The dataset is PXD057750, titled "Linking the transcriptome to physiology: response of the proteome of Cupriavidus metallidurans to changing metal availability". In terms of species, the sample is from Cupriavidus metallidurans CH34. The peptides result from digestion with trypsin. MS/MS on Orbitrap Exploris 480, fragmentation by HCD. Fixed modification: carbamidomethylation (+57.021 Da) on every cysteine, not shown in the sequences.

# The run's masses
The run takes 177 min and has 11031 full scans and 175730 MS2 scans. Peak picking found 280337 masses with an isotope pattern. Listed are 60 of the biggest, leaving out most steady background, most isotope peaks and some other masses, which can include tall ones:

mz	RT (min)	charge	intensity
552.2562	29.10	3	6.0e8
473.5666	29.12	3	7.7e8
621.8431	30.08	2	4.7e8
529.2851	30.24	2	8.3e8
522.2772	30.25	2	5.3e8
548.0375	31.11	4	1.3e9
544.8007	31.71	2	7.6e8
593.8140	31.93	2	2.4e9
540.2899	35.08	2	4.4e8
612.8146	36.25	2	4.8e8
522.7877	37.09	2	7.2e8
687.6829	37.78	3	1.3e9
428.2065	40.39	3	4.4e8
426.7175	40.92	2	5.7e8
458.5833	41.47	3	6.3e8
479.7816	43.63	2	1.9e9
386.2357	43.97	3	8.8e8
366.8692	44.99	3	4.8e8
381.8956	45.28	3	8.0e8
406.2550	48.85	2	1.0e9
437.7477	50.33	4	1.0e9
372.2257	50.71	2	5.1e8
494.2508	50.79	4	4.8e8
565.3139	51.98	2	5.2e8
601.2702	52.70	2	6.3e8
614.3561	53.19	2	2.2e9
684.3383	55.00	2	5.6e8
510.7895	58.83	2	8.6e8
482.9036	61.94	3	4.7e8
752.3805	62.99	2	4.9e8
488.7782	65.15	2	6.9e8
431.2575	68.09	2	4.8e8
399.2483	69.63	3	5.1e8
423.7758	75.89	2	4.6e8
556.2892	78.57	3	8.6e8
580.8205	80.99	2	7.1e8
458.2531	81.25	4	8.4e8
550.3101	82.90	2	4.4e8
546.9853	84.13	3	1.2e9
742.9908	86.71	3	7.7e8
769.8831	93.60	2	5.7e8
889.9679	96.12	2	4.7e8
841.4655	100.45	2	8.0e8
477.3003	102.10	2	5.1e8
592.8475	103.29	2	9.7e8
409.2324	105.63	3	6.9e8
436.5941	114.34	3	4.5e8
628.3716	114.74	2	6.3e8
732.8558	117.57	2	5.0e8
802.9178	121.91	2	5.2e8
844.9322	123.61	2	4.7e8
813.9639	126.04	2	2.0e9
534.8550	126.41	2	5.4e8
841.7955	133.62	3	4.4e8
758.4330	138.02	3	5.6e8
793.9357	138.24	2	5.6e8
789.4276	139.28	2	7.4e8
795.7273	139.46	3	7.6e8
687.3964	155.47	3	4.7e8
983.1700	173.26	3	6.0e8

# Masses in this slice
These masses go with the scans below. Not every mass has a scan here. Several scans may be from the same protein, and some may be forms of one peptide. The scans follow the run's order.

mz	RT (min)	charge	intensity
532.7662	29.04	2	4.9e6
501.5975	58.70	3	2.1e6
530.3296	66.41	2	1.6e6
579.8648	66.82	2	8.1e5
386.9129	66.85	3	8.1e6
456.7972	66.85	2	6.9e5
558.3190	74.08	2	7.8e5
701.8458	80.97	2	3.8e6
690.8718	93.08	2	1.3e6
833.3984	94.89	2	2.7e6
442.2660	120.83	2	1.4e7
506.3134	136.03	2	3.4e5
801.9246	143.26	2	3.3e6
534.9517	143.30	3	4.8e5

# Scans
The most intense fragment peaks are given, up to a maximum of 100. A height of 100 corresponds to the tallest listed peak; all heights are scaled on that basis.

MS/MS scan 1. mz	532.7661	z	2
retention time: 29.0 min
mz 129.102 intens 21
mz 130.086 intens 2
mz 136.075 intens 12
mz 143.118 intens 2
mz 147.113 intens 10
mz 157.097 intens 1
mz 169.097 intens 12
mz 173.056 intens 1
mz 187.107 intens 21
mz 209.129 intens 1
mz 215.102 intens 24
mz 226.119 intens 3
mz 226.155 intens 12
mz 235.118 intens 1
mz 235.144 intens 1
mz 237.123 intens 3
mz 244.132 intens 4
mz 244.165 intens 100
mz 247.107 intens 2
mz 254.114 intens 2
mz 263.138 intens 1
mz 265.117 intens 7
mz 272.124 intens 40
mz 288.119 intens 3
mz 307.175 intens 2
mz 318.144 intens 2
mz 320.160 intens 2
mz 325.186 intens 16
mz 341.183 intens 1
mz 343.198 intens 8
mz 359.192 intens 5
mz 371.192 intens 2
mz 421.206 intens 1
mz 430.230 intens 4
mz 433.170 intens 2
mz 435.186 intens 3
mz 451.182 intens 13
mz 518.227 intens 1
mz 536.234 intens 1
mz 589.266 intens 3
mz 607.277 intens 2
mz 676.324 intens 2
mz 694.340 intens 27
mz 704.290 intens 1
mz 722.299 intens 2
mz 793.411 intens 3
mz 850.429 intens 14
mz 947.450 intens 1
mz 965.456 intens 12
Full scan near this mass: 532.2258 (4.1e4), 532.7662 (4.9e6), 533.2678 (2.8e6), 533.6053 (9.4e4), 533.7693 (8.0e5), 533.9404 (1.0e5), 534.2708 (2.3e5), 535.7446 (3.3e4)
Interpretation: VDGVYTADPK
Match probability: 99%
Ions assigned:
147.113  y1+
244.165  y2+
359.192  y3+
430.230  y4+
694.340  y6+
793.411  y7+
850.429  y8+
965.456  y9+
215.102  b2+
272.124  b3+
371.192  b4+
129.102  y1-H2O+
130.086  y1-NH3+
226.155  y2-H2O+
341.183  y3-H2O+
676.324  y6-H2O+
947.450  y9-H2O+
254.114  b3-H2O+
187.107  a2+
244.132  a3+
343.198  a4+
157.097  int(GV)
173.056  int(DG)
235.144  int(VY-CO)
237.123  int(YT-CO)
247.107  int(YT-H2O)
263.138  int(VY)
265.117  int(YT)
288.119  int(TAD)
320.160  int(GVY)
421.206  int(GVYT)
435.186  int(DGVY)
451.182  int(YTAD)
136.075  immonium Y

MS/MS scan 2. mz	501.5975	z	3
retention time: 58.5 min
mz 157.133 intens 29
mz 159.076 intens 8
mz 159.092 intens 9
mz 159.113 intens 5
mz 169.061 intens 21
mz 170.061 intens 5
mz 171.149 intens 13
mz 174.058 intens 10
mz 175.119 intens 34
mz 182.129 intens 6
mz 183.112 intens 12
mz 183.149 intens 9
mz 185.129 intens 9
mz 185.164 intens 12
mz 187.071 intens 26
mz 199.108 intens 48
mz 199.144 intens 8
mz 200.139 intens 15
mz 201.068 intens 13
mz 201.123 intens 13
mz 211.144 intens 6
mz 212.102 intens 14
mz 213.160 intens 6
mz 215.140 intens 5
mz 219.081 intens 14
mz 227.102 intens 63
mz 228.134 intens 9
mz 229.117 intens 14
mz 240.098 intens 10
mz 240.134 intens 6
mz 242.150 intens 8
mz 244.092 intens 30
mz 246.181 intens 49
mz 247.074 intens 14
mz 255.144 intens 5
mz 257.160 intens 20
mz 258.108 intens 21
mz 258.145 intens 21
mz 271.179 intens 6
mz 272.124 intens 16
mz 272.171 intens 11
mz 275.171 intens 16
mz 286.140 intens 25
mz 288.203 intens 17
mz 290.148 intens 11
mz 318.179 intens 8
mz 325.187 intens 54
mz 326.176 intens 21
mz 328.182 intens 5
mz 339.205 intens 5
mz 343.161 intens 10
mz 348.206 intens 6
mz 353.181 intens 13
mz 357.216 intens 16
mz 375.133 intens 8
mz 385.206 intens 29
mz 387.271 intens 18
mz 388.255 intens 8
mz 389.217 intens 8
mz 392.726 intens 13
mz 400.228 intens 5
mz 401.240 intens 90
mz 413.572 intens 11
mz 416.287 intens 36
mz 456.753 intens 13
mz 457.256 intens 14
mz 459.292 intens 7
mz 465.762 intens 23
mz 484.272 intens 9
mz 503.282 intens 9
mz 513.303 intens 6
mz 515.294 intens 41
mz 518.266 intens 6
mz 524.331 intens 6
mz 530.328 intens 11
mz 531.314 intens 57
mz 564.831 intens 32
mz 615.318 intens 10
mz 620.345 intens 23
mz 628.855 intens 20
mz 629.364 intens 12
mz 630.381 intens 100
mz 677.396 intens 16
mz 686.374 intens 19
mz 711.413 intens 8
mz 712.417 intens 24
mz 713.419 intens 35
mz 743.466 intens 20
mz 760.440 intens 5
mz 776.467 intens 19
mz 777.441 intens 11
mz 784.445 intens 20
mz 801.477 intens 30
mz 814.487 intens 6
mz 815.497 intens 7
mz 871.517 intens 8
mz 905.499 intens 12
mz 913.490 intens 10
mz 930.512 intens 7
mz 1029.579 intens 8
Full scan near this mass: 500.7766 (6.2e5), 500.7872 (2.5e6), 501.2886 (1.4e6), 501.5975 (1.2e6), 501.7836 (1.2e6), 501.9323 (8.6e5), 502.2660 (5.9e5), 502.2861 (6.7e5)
Interpretation: MDQVVEPYIRPR
Match probability: 99%
Ions assigned:
175.119  y1+
272.171  y2+
271.179  y4++
801.477  y6+
401.240  y6++
930.512  y7+
465.762  y7++
1029.579  y8+
515.294  y8++
564.831  y9++
628.855  y10++
686.374  y11++
247.074  b2+
375.133  b3+
255.144  y2-NH3+
524.331  y4-NH3+
784.445  y6-NH3+
392.726  y6-NH3++
913.490  y7-NH3+
456.753  y7-H2O++
620.345  y10-NH3++
219.081  a2+
343.161  int(DQV)
457.256  y7-H2O++ M+1

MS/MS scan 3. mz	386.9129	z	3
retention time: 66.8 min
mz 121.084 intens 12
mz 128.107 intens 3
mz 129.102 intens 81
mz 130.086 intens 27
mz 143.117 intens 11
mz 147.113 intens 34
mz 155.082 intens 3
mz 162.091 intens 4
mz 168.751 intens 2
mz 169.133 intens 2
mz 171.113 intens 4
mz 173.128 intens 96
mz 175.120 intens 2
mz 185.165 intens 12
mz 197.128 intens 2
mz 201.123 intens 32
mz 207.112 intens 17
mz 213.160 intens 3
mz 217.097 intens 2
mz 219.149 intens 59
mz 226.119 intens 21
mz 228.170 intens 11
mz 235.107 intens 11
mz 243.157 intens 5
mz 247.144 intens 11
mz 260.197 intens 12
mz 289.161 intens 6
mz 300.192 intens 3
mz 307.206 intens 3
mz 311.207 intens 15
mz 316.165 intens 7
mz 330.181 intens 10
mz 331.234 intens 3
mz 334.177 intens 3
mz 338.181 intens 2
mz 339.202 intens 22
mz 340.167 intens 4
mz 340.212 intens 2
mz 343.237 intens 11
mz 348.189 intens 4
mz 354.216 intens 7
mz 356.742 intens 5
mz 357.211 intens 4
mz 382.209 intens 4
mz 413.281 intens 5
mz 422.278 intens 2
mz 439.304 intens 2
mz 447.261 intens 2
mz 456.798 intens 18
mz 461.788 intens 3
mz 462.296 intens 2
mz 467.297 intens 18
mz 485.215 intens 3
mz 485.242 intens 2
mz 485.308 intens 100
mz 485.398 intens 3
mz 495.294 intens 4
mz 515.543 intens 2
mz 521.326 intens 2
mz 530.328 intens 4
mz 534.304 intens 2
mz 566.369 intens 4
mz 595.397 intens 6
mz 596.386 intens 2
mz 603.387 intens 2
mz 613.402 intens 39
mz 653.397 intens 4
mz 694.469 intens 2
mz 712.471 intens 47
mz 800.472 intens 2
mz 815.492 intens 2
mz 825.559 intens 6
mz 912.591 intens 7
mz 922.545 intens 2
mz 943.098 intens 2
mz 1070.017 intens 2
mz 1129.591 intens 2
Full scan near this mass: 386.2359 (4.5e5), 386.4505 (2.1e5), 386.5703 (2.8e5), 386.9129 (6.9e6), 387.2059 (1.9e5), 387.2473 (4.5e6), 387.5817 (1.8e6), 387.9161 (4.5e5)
Interpretation: VFSIVKPGALK
Match probability: 99%
Ions assigned:
147.113  y1+
260.197  y2+
331.234  y3+
485.308  y5+
243.157  y5++
613.402  y6+
307.206  y6++
712.471  y7+
356.742  y7++
825.559  y8+
413.281  y8++
912.591  y9+
456.798  y9++
530.328  y10++
247.144  b2+
334.177  b3+
447.261  b4+
129.102  y1-H2O+
130.086  y1-NH3+
521.326  y10-H2O++
316.165  b3-H2O+
219.149  a2+
155.082  int(PG)
173.128  int(SI-CO)
185.165  int(IV-CO)
201.123  int(SI)
207.112  int(FS-CO)
213.160  int(IV)
217.097  int(FS-H2O)
226.119  int(PGA)
228.170  int(VK)
235.107  int(FS)
300.192  int(SIV)
330.181  int(FSI-H2O)
339.202  int(PGAL)
348.189  int(FSI)
354.216  int(KPGA)

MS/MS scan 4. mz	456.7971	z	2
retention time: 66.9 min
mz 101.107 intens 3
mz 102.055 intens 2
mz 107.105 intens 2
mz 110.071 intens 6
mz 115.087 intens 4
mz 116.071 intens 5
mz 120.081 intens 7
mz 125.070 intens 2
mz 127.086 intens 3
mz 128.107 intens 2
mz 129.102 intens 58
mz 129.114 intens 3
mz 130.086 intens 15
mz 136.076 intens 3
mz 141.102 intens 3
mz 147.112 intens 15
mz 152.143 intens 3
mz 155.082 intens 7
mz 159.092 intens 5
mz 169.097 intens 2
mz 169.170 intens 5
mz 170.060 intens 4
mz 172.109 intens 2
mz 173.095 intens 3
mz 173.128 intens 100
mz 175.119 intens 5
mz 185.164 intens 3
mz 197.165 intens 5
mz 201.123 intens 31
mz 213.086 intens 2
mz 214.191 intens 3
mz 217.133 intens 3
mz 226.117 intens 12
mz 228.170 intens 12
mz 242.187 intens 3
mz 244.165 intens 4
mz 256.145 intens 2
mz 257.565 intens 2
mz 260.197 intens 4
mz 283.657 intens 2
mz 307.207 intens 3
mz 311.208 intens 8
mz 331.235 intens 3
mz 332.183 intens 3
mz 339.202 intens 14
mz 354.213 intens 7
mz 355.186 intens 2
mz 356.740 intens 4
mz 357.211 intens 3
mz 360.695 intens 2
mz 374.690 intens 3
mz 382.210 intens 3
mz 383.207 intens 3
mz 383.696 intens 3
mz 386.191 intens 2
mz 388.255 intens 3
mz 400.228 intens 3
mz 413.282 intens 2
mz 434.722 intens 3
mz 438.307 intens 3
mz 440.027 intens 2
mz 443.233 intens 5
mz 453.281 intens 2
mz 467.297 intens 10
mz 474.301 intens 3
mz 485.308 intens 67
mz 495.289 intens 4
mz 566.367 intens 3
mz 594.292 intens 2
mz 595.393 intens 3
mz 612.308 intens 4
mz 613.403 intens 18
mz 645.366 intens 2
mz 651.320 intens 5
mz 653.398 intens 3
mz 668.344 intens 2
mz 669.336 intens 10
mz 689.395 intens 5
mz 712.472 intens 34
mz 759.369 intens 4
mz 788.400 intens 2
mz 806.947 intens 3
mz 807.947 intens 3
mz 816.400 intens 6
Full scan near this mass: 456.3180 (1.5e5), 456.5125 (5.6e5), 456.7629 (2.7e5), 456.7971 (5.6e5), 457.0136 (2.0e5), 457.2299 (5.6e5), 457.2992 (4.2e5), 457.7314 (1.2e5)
Against scan 3, this peptide measures about 246.14 Da lighter. The two peak together, so the shorter may have broken off the longer in the ion source. Shared peaks include that scan's y2+, y3+, y5+, y6+, y6++, y7+, y7++ and y8++. Moved by the same mass: that scan's b4+ to 201.123 (b2+ here).
Interpretation: SIVKPGALK
Match probability: 99%
Ions assigned:
147.112  y1+
260.197  y2+
331.235  y3+
388.255  y4+
485.308  y5+
613.403  y6+
307.207  y6++
712.472  y7+
356.740  y7++
413.282  y8++
201.123  b2+
653.398  b7+
129.102  y1-H2O+
130.086  y1-NH3+
242.187  y2-H2O+
173.128  a2+
127.086  int(PG-CO)
155.082  int(PG)
226.117  int(PGA)
228.170  int(VK)
339.202  int(PGAL)
354.213  int(KPGA)
438.307  int(IVKP)
101.107  immonium K

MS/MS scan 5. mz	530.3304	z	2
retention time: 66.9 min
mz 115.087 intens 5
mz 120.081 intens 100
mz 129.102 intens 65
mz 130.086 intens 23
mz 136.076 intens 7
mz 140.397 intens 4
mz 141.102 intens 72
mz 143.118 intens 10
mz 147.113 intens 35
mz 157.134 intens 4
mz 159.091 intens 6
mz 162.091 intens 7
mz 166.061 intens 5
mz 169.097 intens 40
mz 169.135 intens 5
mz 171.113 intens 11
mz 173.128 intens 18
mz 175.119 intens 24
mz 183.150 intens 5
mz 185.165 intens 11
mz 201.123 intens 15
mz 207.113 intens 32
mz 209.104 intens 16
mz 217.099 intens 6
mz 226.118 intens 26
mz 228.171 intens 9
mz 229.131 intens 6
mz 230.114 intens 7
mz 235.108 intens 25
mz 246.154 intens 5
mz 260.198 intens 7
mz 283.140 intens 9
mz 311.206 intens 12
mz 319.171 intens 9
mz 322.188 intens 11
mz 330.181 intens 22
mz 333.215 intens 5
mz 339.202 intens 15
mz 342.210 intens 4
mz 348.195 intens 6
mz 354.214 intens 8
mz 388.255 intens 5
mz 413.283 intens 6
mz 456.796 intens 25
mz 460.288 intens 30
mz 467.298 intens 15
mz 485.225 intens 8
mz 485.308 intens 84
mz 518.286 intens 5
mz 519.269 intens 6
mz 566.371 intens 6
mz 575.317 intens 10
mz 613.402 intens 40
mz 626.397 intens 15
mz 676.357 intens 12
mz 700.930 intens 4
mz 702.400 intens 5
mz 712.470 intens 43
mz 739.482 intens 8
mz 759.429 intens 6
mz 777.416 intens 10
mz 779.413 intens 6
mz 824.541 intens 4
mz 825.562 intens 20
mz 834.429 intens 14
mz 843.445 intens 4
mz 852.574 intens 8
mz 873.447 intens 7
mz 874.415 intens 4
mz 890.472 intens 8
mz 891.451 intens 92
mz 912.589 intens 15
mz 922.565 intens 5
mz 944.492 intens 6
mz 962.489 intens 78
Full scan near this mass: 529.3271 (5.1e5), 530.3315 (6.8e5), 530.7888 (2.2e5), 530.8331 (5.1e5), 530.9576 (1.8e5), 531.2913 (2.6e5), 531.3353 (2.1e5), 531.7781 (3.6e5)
Relative to scan 3, the neutral mass is about 99.07 Da lighter. The peaks in common include that scan's y2+, y5+, y6+, y7+, y8+, y8++, y9+ and y9++. Shifted by that mass: scan 3's b3+ to 235.108 (b2+ here), b4+ to 348.195 (b3+ here).
Interpretation: FSIVKPGALK
Match probability: 99%
Ions assigned:
147.113  y1+
260.198  y2+
388.255  y4+
485.308  y5+
613.402  y6+
712.470  y7+
825.562  y8+
413.283  y8++
912.589  y9+
456.796  y9++
235.108  b2+
348.195  b3+
129.102  y1-H2O+
130.086  y1-NH3+
217.099  b2-H2O+
330.181  b3-H2O+
207.113  a2+
226.118  int(PGA)
339.202  int(PGAL)
354.214  int(KPGA)
120.081  immonium F

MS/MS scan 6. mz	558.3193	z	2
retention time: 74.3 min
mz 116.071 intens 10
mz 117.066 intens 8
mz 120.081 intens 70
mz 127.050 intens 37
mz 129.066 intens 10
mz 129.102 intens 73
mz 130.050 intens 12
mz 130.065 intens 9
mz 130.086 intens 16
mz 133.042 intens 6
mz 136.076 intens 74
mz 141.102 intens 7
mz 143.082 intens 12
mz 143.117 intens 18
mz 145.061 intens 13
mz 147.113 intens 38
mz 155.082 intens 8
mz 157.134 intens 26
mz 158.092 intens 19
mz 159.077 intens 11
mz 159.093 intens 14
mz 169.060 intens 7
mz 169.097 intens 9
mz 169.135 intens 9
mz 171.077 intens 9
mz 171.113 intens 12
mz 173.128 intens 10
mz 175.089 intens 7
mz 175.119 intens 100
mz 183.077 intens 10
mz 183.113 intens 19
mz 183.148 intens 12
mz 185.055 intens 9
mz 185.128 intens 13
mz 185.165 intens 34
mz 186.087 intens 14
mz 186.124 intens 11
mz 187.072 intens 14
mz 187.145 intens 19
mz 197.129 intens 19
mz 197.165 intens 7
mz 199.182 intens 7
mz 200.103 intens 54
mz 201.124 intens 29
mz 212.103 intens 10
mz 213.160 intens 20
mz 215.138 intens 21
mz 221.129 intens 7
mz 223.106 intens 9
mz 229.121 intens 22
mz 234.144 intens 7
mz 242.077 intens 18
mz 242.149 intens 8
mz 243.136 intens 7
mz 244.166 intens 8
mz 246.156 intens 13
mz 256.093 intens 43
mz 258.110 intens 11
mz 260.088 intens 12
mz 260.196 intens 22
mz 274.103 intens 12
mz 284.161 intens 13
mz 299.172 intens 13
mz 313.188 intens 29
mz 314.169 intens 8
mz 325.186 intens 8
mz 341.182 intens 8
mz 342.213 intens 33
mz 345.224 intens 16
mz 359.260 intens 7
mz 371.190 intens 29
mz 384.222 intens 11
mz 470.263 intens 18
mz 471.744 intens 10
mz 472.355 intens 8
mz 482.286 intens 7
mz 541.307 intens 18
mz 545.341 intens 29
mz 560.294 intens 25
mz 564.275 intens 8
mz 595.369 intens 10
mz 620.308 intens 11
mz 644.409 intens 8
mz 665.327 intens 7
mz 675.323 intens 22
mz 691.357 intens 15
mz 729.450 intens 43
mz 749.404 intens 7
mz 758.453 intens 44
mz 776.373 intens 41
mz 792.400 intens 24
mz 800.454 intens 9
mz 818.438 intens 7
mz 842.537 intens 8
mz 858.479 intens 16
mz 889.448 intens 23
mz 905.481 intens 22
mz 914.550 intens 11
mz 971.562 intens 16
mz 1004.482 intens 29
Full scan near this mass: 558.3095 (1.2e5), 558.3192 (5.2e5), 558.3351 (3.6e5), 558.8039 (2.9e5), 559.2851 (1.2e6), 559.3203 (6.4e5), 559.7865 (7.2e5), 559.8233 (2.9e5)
Interpretation: GSEIGAEIVLK
Match probability: 90%
Ions assigned:
147.113  y1+
260.196  y2+
359.260  y3+
472.355  y4+
729.450  y7+
842.537  y8+
971.562  y9+
145.061  b2+
274.103  b3+
129.102  y1-H2O+
130.086  y1-NH3+
127.050  b2-H2O+
256.093  b3-H2O+
117.066  a2+
Probable second peptide in the scan: LDLTDAQWR, charge 2, m/z 559.29; its peaks: y1+ 175.119, y4+ 560.294, y5+ 675.323, y6+ 776.373, y7+ 889.448, y8+ 1004.482

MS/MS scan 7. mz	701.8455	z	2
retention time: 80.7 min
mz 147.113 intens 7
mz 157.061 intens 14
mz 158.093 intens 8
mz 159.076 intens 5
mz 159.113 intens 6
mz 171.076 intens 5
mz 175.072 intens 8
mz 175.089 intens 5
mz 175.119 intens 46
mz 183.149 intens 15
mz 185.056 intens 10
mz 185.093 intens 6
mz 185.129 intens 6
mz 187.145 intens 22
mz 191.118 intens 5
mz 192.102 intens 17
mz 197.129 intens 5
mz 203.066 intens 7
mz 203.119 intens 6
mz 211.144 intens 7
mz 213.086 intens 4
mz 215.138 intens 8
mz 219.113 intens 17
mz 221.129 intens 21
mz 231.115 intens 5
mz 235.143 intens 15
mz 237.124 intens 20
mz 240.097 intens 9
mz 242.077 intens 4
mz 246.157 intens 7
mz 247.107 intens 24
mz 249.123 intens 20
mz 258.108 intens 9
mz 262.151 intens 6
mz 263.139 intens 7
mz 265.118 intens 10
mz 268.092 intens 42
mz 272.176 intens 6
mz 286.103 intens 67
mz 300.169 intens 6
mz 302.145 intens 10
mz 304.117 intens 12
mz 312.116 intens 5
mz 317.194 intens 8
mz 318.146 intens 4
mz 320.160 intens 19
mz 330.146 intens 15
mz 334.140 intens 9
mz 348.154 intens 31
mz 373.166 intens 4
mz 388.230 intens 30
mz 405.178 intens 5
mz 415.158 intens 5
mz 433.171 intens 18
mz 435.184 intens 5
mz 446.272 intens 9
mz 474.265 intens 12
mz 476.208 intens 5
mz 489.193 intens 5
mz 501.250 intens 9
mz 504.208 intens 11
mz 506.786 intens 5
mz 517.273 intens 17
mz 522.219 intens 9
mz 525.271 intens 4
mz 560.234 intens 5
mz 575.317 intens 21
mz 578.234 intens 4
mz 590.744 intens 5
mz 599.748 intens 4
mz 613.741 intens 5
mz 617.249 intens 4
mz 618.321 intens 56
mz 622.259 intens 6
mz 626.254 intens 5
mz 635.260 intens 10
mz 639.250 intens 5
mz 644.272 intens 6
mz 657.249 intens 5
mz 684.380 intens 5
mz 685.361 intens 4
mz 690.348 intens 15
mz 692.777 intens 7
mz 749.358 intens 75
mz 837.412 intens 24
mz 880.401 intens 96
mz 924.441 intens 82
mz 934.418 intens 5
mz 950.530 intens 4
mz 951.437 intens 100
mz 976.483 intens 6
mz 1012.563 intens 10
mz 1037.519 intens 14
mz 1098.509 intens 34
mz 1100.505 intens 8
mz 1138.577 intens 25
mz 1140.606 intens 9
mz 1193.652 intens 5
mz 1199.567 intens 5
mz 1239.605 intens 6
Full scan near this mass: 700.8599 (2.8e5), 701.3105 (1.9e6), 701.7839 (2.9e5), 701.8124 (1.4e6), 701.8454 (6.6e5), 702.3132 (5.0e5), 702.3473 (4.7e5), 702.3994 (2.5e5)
Interpretation: YTTISFDEAISR
Match probability: 99%
Ions assigned:
175.119  y1+
262.151  y2+
446.272  y4+
575.317  y5+
690.348  y6+
837.412  y7+
924.441  y8+
1037.519  y9+
1138.577  y10+
265.118  b2+
158.093  y1-NH3+
247.107  b2-H2O+
348.154  b3-H2O+
237.124  a2+
Probable second peptide in the scan: DSTFAMMTEAAAR, charge 2, m/z 701.31; its peaks: b2+ 203.066, y2+ 246.157, b3+ 304.117, y3+ 317.194, y4+ 388.230, y5+ 517.273, b5+ 522.219, y6+ 618.321, y7+ 749.358, y8+ 880.401, y9+ 951.437, y10+ 1098.509

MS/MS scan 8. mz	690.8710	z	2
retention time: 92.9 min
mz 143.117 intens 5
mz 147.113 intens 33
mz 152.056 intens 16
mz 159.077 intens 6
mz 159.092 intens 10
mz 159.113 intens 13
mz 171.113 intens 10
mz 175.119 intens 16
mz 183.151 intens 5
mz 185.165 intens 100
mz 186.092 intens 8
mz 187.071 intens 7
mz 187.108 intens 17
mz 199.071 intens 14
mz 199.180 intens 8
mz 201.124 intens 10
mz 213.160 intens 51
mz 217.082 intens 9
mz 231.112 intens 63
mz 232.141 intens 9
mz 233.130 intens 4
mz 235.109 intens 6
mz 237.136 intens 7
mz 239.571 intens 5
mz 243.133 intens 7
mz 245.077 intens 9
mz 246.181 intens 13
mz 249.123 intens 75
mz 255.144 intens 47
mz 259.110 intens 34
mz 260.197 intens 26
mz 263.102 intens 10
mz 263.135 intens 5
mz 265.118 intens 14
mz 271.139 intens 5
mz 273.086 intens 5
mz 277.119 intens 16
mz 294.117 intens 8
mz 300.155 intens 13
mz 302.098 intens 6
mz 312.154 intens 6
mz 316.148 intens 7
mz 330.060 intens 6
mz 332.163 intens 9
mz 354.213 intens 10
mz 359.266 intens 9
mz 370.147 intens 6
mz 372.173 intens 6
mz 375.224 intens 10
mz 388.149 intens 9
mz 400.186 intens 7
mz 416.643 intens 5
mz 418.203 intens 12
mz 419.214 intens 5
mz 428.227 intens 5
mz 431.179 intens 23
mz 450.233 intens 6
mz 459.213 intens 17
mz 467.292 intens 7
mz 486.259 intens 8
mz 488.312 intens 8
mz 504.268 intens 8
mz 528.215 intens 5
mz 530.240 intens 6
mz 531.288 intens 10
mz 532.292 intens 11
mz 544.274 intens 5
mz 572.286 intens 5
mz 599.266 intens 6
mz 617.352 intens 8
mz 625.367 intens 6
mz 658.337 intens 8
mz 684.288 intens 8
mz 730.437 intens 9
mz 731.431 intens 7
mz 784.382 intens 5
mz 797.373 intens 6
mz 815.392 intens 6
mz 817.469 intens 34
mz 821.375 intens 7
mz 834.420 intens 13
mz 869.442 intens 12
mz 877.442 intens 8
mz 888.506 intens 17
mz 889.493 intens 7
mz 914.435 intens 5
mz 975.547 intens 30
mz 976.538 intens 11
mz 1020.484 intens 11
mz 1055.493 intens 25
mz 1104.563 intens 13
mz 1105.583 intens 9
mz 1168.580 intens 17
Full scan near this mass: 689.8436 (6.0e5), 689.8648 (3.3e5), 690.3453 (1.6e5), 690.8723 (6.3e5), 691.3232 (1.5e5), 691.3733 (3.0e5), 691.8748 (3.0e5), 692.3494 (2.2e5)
Interpretation: VILGEDEGTLVHV
Match probability: 99%
Ions assigned:
255.144  y2+
354.213  y3+
467.292  y4+
625.367  y6+
869.442  y8+
1055.493  y10+
1168.580  y11+
213.160  b2+
914.435  b9+
237.136  y2-H2O+
185.165  a2+
300.155  int(LGE)
302.098  int(GED)

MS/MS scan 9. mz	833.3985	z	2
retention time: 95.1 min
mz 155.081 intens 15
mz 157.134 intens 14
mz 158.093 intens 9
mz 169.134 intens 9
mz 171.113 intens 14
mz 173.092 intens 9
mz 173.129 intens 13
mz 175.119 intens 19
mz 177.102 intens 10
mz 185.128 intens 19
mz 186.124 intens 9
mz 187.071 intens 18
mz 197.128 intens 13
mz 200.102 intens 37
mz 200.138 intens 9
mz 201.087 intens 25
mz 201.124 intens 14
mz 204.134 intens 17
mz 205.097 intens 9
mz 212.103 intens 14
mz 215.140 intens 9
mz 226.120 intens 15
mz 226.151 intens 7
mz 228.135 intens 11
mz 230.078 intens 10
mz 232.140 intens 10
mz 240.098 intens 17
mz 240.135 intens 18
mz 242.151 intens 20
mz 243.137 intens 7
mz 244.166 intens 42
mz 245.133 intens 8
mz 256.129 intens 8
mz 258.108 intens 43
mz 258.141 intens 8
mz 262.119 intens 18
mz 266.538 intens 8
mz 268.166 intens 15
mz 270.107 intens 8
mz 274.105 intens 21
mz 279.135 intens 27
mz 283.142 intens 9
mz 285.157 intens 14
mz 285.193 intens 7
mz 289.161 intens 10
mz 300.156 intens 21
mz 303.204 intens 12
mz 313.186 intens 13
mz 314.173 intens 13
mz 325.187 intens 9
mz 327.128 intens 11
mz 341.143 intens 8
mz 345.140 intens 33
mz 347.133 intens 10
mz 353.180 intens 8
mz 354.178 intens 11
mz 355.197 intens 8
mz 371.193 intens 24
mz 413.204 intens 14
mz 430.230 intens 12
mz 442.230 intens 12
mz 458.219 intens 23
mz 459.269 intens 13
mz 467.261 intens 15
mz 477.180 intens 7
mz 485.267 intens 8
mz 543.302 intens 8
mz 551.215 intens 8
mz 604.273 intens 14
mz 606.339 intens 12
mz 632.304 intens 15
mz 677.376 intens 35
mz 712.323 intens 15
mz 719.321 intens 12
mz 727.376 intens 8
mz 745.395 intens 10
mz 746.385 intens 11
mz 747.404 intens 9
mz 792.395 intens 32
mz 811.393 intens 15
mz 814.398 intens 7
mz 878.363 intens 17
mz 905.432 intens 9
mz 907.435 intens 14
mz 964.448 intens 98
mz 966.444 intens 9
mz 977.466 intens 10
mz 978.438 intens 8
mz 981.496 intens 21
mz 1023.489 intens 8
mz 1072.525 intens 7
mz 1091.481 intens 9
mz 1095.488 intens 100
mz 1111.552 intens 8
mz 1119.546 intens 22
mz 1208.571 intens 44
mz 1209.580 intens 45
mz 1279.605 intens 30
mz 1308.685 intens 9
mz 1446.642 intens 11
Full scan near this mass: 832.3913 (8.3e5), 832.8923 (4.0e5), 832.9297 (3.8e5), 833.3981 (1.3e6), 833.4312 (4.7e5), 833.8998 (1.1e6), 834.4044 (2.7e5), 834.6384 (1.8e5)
Interpretation: LSGEALMGDDAFGINR
Match probability: 99%
Ions assigned:
175.119  y1+
289.161  y2+
459.269  y4+
606.339  y5+
677.376  y6+
792.395  y7+
907.435  y8+
964.448  y9+
1095.488  y10+
1208.571  y11+
1279.605  y12+
201.124  b2+
258.141  b3+
458.219  b5+
158.093  y1-NH3+
240.135  b3-H2O+
173.129  a2+
430.230  a5+
240.098  int(GEA-H2O)
258.108  int(GEA)
274.105  int(SGE)
285.157  int(GIN)
314.173  int(EAL)
345.140  int(SGEA)
371.193  int(GEAL)
1209.580  y11+ M+1

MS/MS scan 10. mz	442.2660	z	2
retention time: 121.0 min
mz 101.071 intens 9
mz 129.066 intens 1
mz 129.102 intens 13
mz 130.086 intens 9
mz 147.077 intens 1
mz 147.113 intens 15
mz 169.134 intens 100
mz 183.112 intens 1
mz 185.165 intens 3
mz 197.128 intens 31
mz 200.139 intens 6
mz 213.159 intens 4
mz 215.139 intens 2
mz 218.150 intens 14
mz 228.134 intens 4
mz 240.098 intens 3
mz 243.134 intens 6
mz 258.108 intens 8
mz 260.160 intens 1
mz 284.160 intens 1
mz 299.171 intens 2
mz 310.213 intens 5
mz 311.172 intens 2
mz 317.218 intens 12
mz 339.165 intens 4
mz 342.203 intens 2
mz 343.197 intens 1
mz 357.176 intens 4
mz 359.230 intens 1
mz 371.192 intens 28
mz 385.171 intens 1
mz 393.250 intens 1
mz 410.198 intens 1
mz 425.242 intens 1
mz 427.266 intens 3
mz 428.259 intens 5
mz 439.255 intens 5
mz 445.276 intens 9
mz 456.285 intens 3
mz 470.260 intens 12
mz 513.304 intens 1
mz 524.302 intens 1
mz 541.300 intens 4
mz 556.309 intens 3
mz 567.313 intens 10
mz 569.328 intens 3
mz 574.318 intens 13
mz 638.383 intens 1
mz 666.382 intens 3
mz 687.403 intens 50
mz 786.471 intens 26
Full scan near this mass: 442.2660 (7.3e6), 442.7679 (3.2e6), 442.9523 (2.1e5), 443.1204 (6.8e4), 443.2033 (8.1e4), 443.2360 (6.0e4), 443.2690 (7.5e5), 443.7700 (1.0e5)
Interpretation: DIAPGLVAK
Match probability: 40%
Ions assigned:
147.113  y1+
218.150  y2+
317.218  y3+
567.313  b6+
666.382  b7+
129.102  y1-H2O+
130.086  y1-NH3+
200.139  y2-H2O+
638.383  y7-NH3+

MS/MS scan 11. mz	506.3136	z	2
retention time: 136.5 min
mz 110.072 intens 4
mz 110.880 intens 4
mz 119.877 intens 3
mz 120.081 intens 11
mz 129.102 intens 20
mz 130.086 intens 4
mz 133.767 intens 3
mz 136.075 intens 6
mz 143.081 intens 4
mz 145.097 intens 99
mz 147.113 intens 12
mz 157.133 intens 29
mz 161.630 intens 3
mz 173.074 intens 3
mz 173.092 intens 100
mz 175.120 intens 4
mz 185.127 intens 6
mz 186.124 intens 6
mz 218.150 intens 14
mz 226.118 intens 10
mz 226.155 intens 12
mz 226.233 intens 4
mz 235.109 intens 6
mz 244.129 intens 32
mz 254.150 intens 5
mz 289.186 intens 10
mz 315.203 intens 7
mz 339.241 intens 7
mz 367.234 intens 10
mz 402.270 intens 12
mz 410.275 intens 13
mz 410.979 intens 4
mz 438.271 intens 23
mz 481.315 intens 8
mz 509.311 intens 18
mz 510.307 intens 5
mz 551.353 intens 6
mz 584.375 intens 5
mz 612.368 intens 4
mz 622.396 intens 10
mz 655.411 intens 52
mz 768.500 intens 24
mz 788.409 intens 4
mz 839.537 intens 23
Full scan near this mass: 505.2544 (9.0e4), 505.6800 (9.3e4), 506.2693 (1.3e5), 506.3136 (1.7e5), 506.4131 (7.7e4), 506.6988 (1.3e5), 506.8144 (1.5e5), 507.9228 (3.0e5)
Interpretation: KDIAPGLVAK
Match probability: 99%
Ions assigned:
147.113  y1+
218.150  y2+
584.375  y6+
655.411  y7+
768.500  y8+
244.129  b2+
129.102  y1-H2O+
130.086  y1-NH3+
226.118  b2-H2O+
254.150  b5-H2O++
367.234  int(PGLV)
438.271  int(PGLVA)

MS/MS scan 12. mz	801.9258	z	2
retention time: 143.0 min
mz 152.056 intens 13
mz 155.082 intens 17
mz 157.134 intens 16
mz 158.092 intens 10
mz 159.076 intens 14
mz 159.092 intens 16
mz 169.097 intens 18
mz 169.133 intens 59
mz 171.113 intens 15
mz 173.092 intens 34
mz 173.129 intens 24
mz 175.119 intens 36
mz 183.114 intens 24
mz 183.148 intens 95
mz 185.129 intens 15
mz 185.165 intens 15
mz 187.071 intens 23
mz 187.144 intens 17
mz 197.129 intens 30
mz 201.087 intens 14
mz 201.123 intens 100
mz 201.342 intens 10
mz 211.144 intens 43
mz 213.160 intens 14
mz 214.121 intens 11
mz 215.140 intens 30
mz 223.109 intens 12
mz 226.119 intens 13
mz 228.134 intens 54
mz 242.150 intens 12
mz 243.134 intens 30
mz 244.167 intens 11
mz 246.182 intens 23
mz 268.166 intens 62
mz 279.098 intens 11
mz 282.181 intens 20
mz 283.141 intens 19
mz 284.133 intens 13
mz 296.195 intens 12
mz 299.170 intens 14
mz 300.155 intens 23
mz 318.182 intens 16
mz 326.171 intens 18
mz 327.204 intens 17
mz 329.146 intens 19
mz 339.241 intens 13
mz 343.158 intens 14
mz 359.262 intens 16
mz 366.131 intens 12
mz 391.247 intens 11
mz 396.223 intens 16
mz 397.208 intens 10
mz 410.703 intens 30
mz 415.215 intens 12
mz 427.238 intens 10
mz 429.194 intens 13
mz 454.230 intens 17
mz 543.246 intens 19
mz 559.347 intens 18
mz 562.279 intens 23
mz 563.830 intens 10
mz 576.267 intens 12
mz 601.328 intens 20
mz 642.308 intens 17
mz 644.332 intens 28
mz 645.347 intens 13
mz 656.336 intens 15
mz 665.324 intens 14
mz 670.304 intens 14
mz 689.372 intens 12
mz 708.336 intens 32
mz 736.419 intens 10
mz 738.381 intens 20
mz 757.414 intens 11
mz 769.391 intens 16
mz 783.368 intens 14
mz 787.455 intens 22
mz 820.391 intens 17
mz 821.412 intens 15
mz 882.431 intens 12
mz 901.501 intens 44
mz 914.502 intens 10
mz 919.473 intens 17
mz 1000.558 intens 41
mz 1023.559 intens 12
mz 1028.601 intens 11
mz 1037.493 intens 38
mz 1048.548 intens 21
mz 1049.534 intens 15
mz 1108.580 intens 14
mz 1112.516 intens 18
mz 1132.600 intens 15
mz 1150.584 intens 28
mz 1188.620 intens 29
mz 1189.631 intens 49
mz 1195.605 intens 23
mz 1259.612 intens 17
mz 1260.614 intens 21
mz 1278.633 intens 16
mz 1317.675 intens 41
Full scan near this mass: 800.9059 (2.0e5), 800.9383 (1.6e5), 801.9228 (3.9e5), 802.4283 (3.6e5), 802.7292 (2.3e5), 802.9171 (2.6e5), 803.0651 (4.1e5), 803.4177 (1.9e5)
Interpretation: ATIEGMVNDIAEIVK
Match probability: 99%
Ions assigned:
246.182  y2+
359.262  y3+
559.347  y5+
787.455  y7+
901.501  y8+
1000.558  y9+
1188.620  y11+
1317.675  y12+
173.092  b2+
415.215  b4+
757.414  y14-H2O++
155.082  b2-H2O+
268.166  b3-H2O+
397.208  b4-H2O+
454.230  b5-H2O+
Probable second peptide in the scan: DIPVEQAASHVFGYAIGLDM(+15.99)TR, charge 3, m/z 802.73; its peaks: y1+ 175.119, b3+ 326.171, y6+ 708.336, y7+ 821.412, y11+ 1259.612

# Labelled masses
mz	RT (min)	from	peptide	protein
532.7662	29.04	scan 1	VDGVYTADPK	pyrH
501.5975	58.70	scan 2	MDQVVEPYIRPR	pyrH
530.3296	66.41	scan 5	FSIVKPGALK	pyrH
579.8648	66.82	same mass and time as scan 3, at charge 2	VFSIVKPGALK	pyrH
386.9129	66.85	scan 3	VFSIVKPGALK	pyrH
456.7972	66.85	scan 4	SIVKPGALK	pyrH
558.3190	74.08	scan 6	GSEIGAEIVLK	pyrH
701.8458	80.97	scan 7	YTTISFDEAISR	pyrH
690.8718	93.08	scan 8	VILGEDEGTLVHV	pyrH
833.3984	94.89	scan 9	LSGEALMGDDAFGINR	pyrH
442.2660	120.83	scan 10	DIAPGLVAK (only a guess)	bugT, if the peptide is right
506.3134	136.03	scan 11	KDIAPGLVAK	bugT
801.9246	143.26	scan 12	ATIEGMVNDIAEIVK	pyrH
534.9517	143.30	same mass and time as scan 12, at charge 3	ATIEGMVNDIAEIVK	pyrH

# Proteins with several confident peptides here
- Scans 1, 2, 3, 4, 5, 6, 7, 8, 9 and 12: 10 peptides of Uridylate kinase (pyrH, Q1LNF6). These scans cover residues 11-41, 105-116, 148-158, 162-171, 179-190, 212-222 and 224-236 of its 236 residues.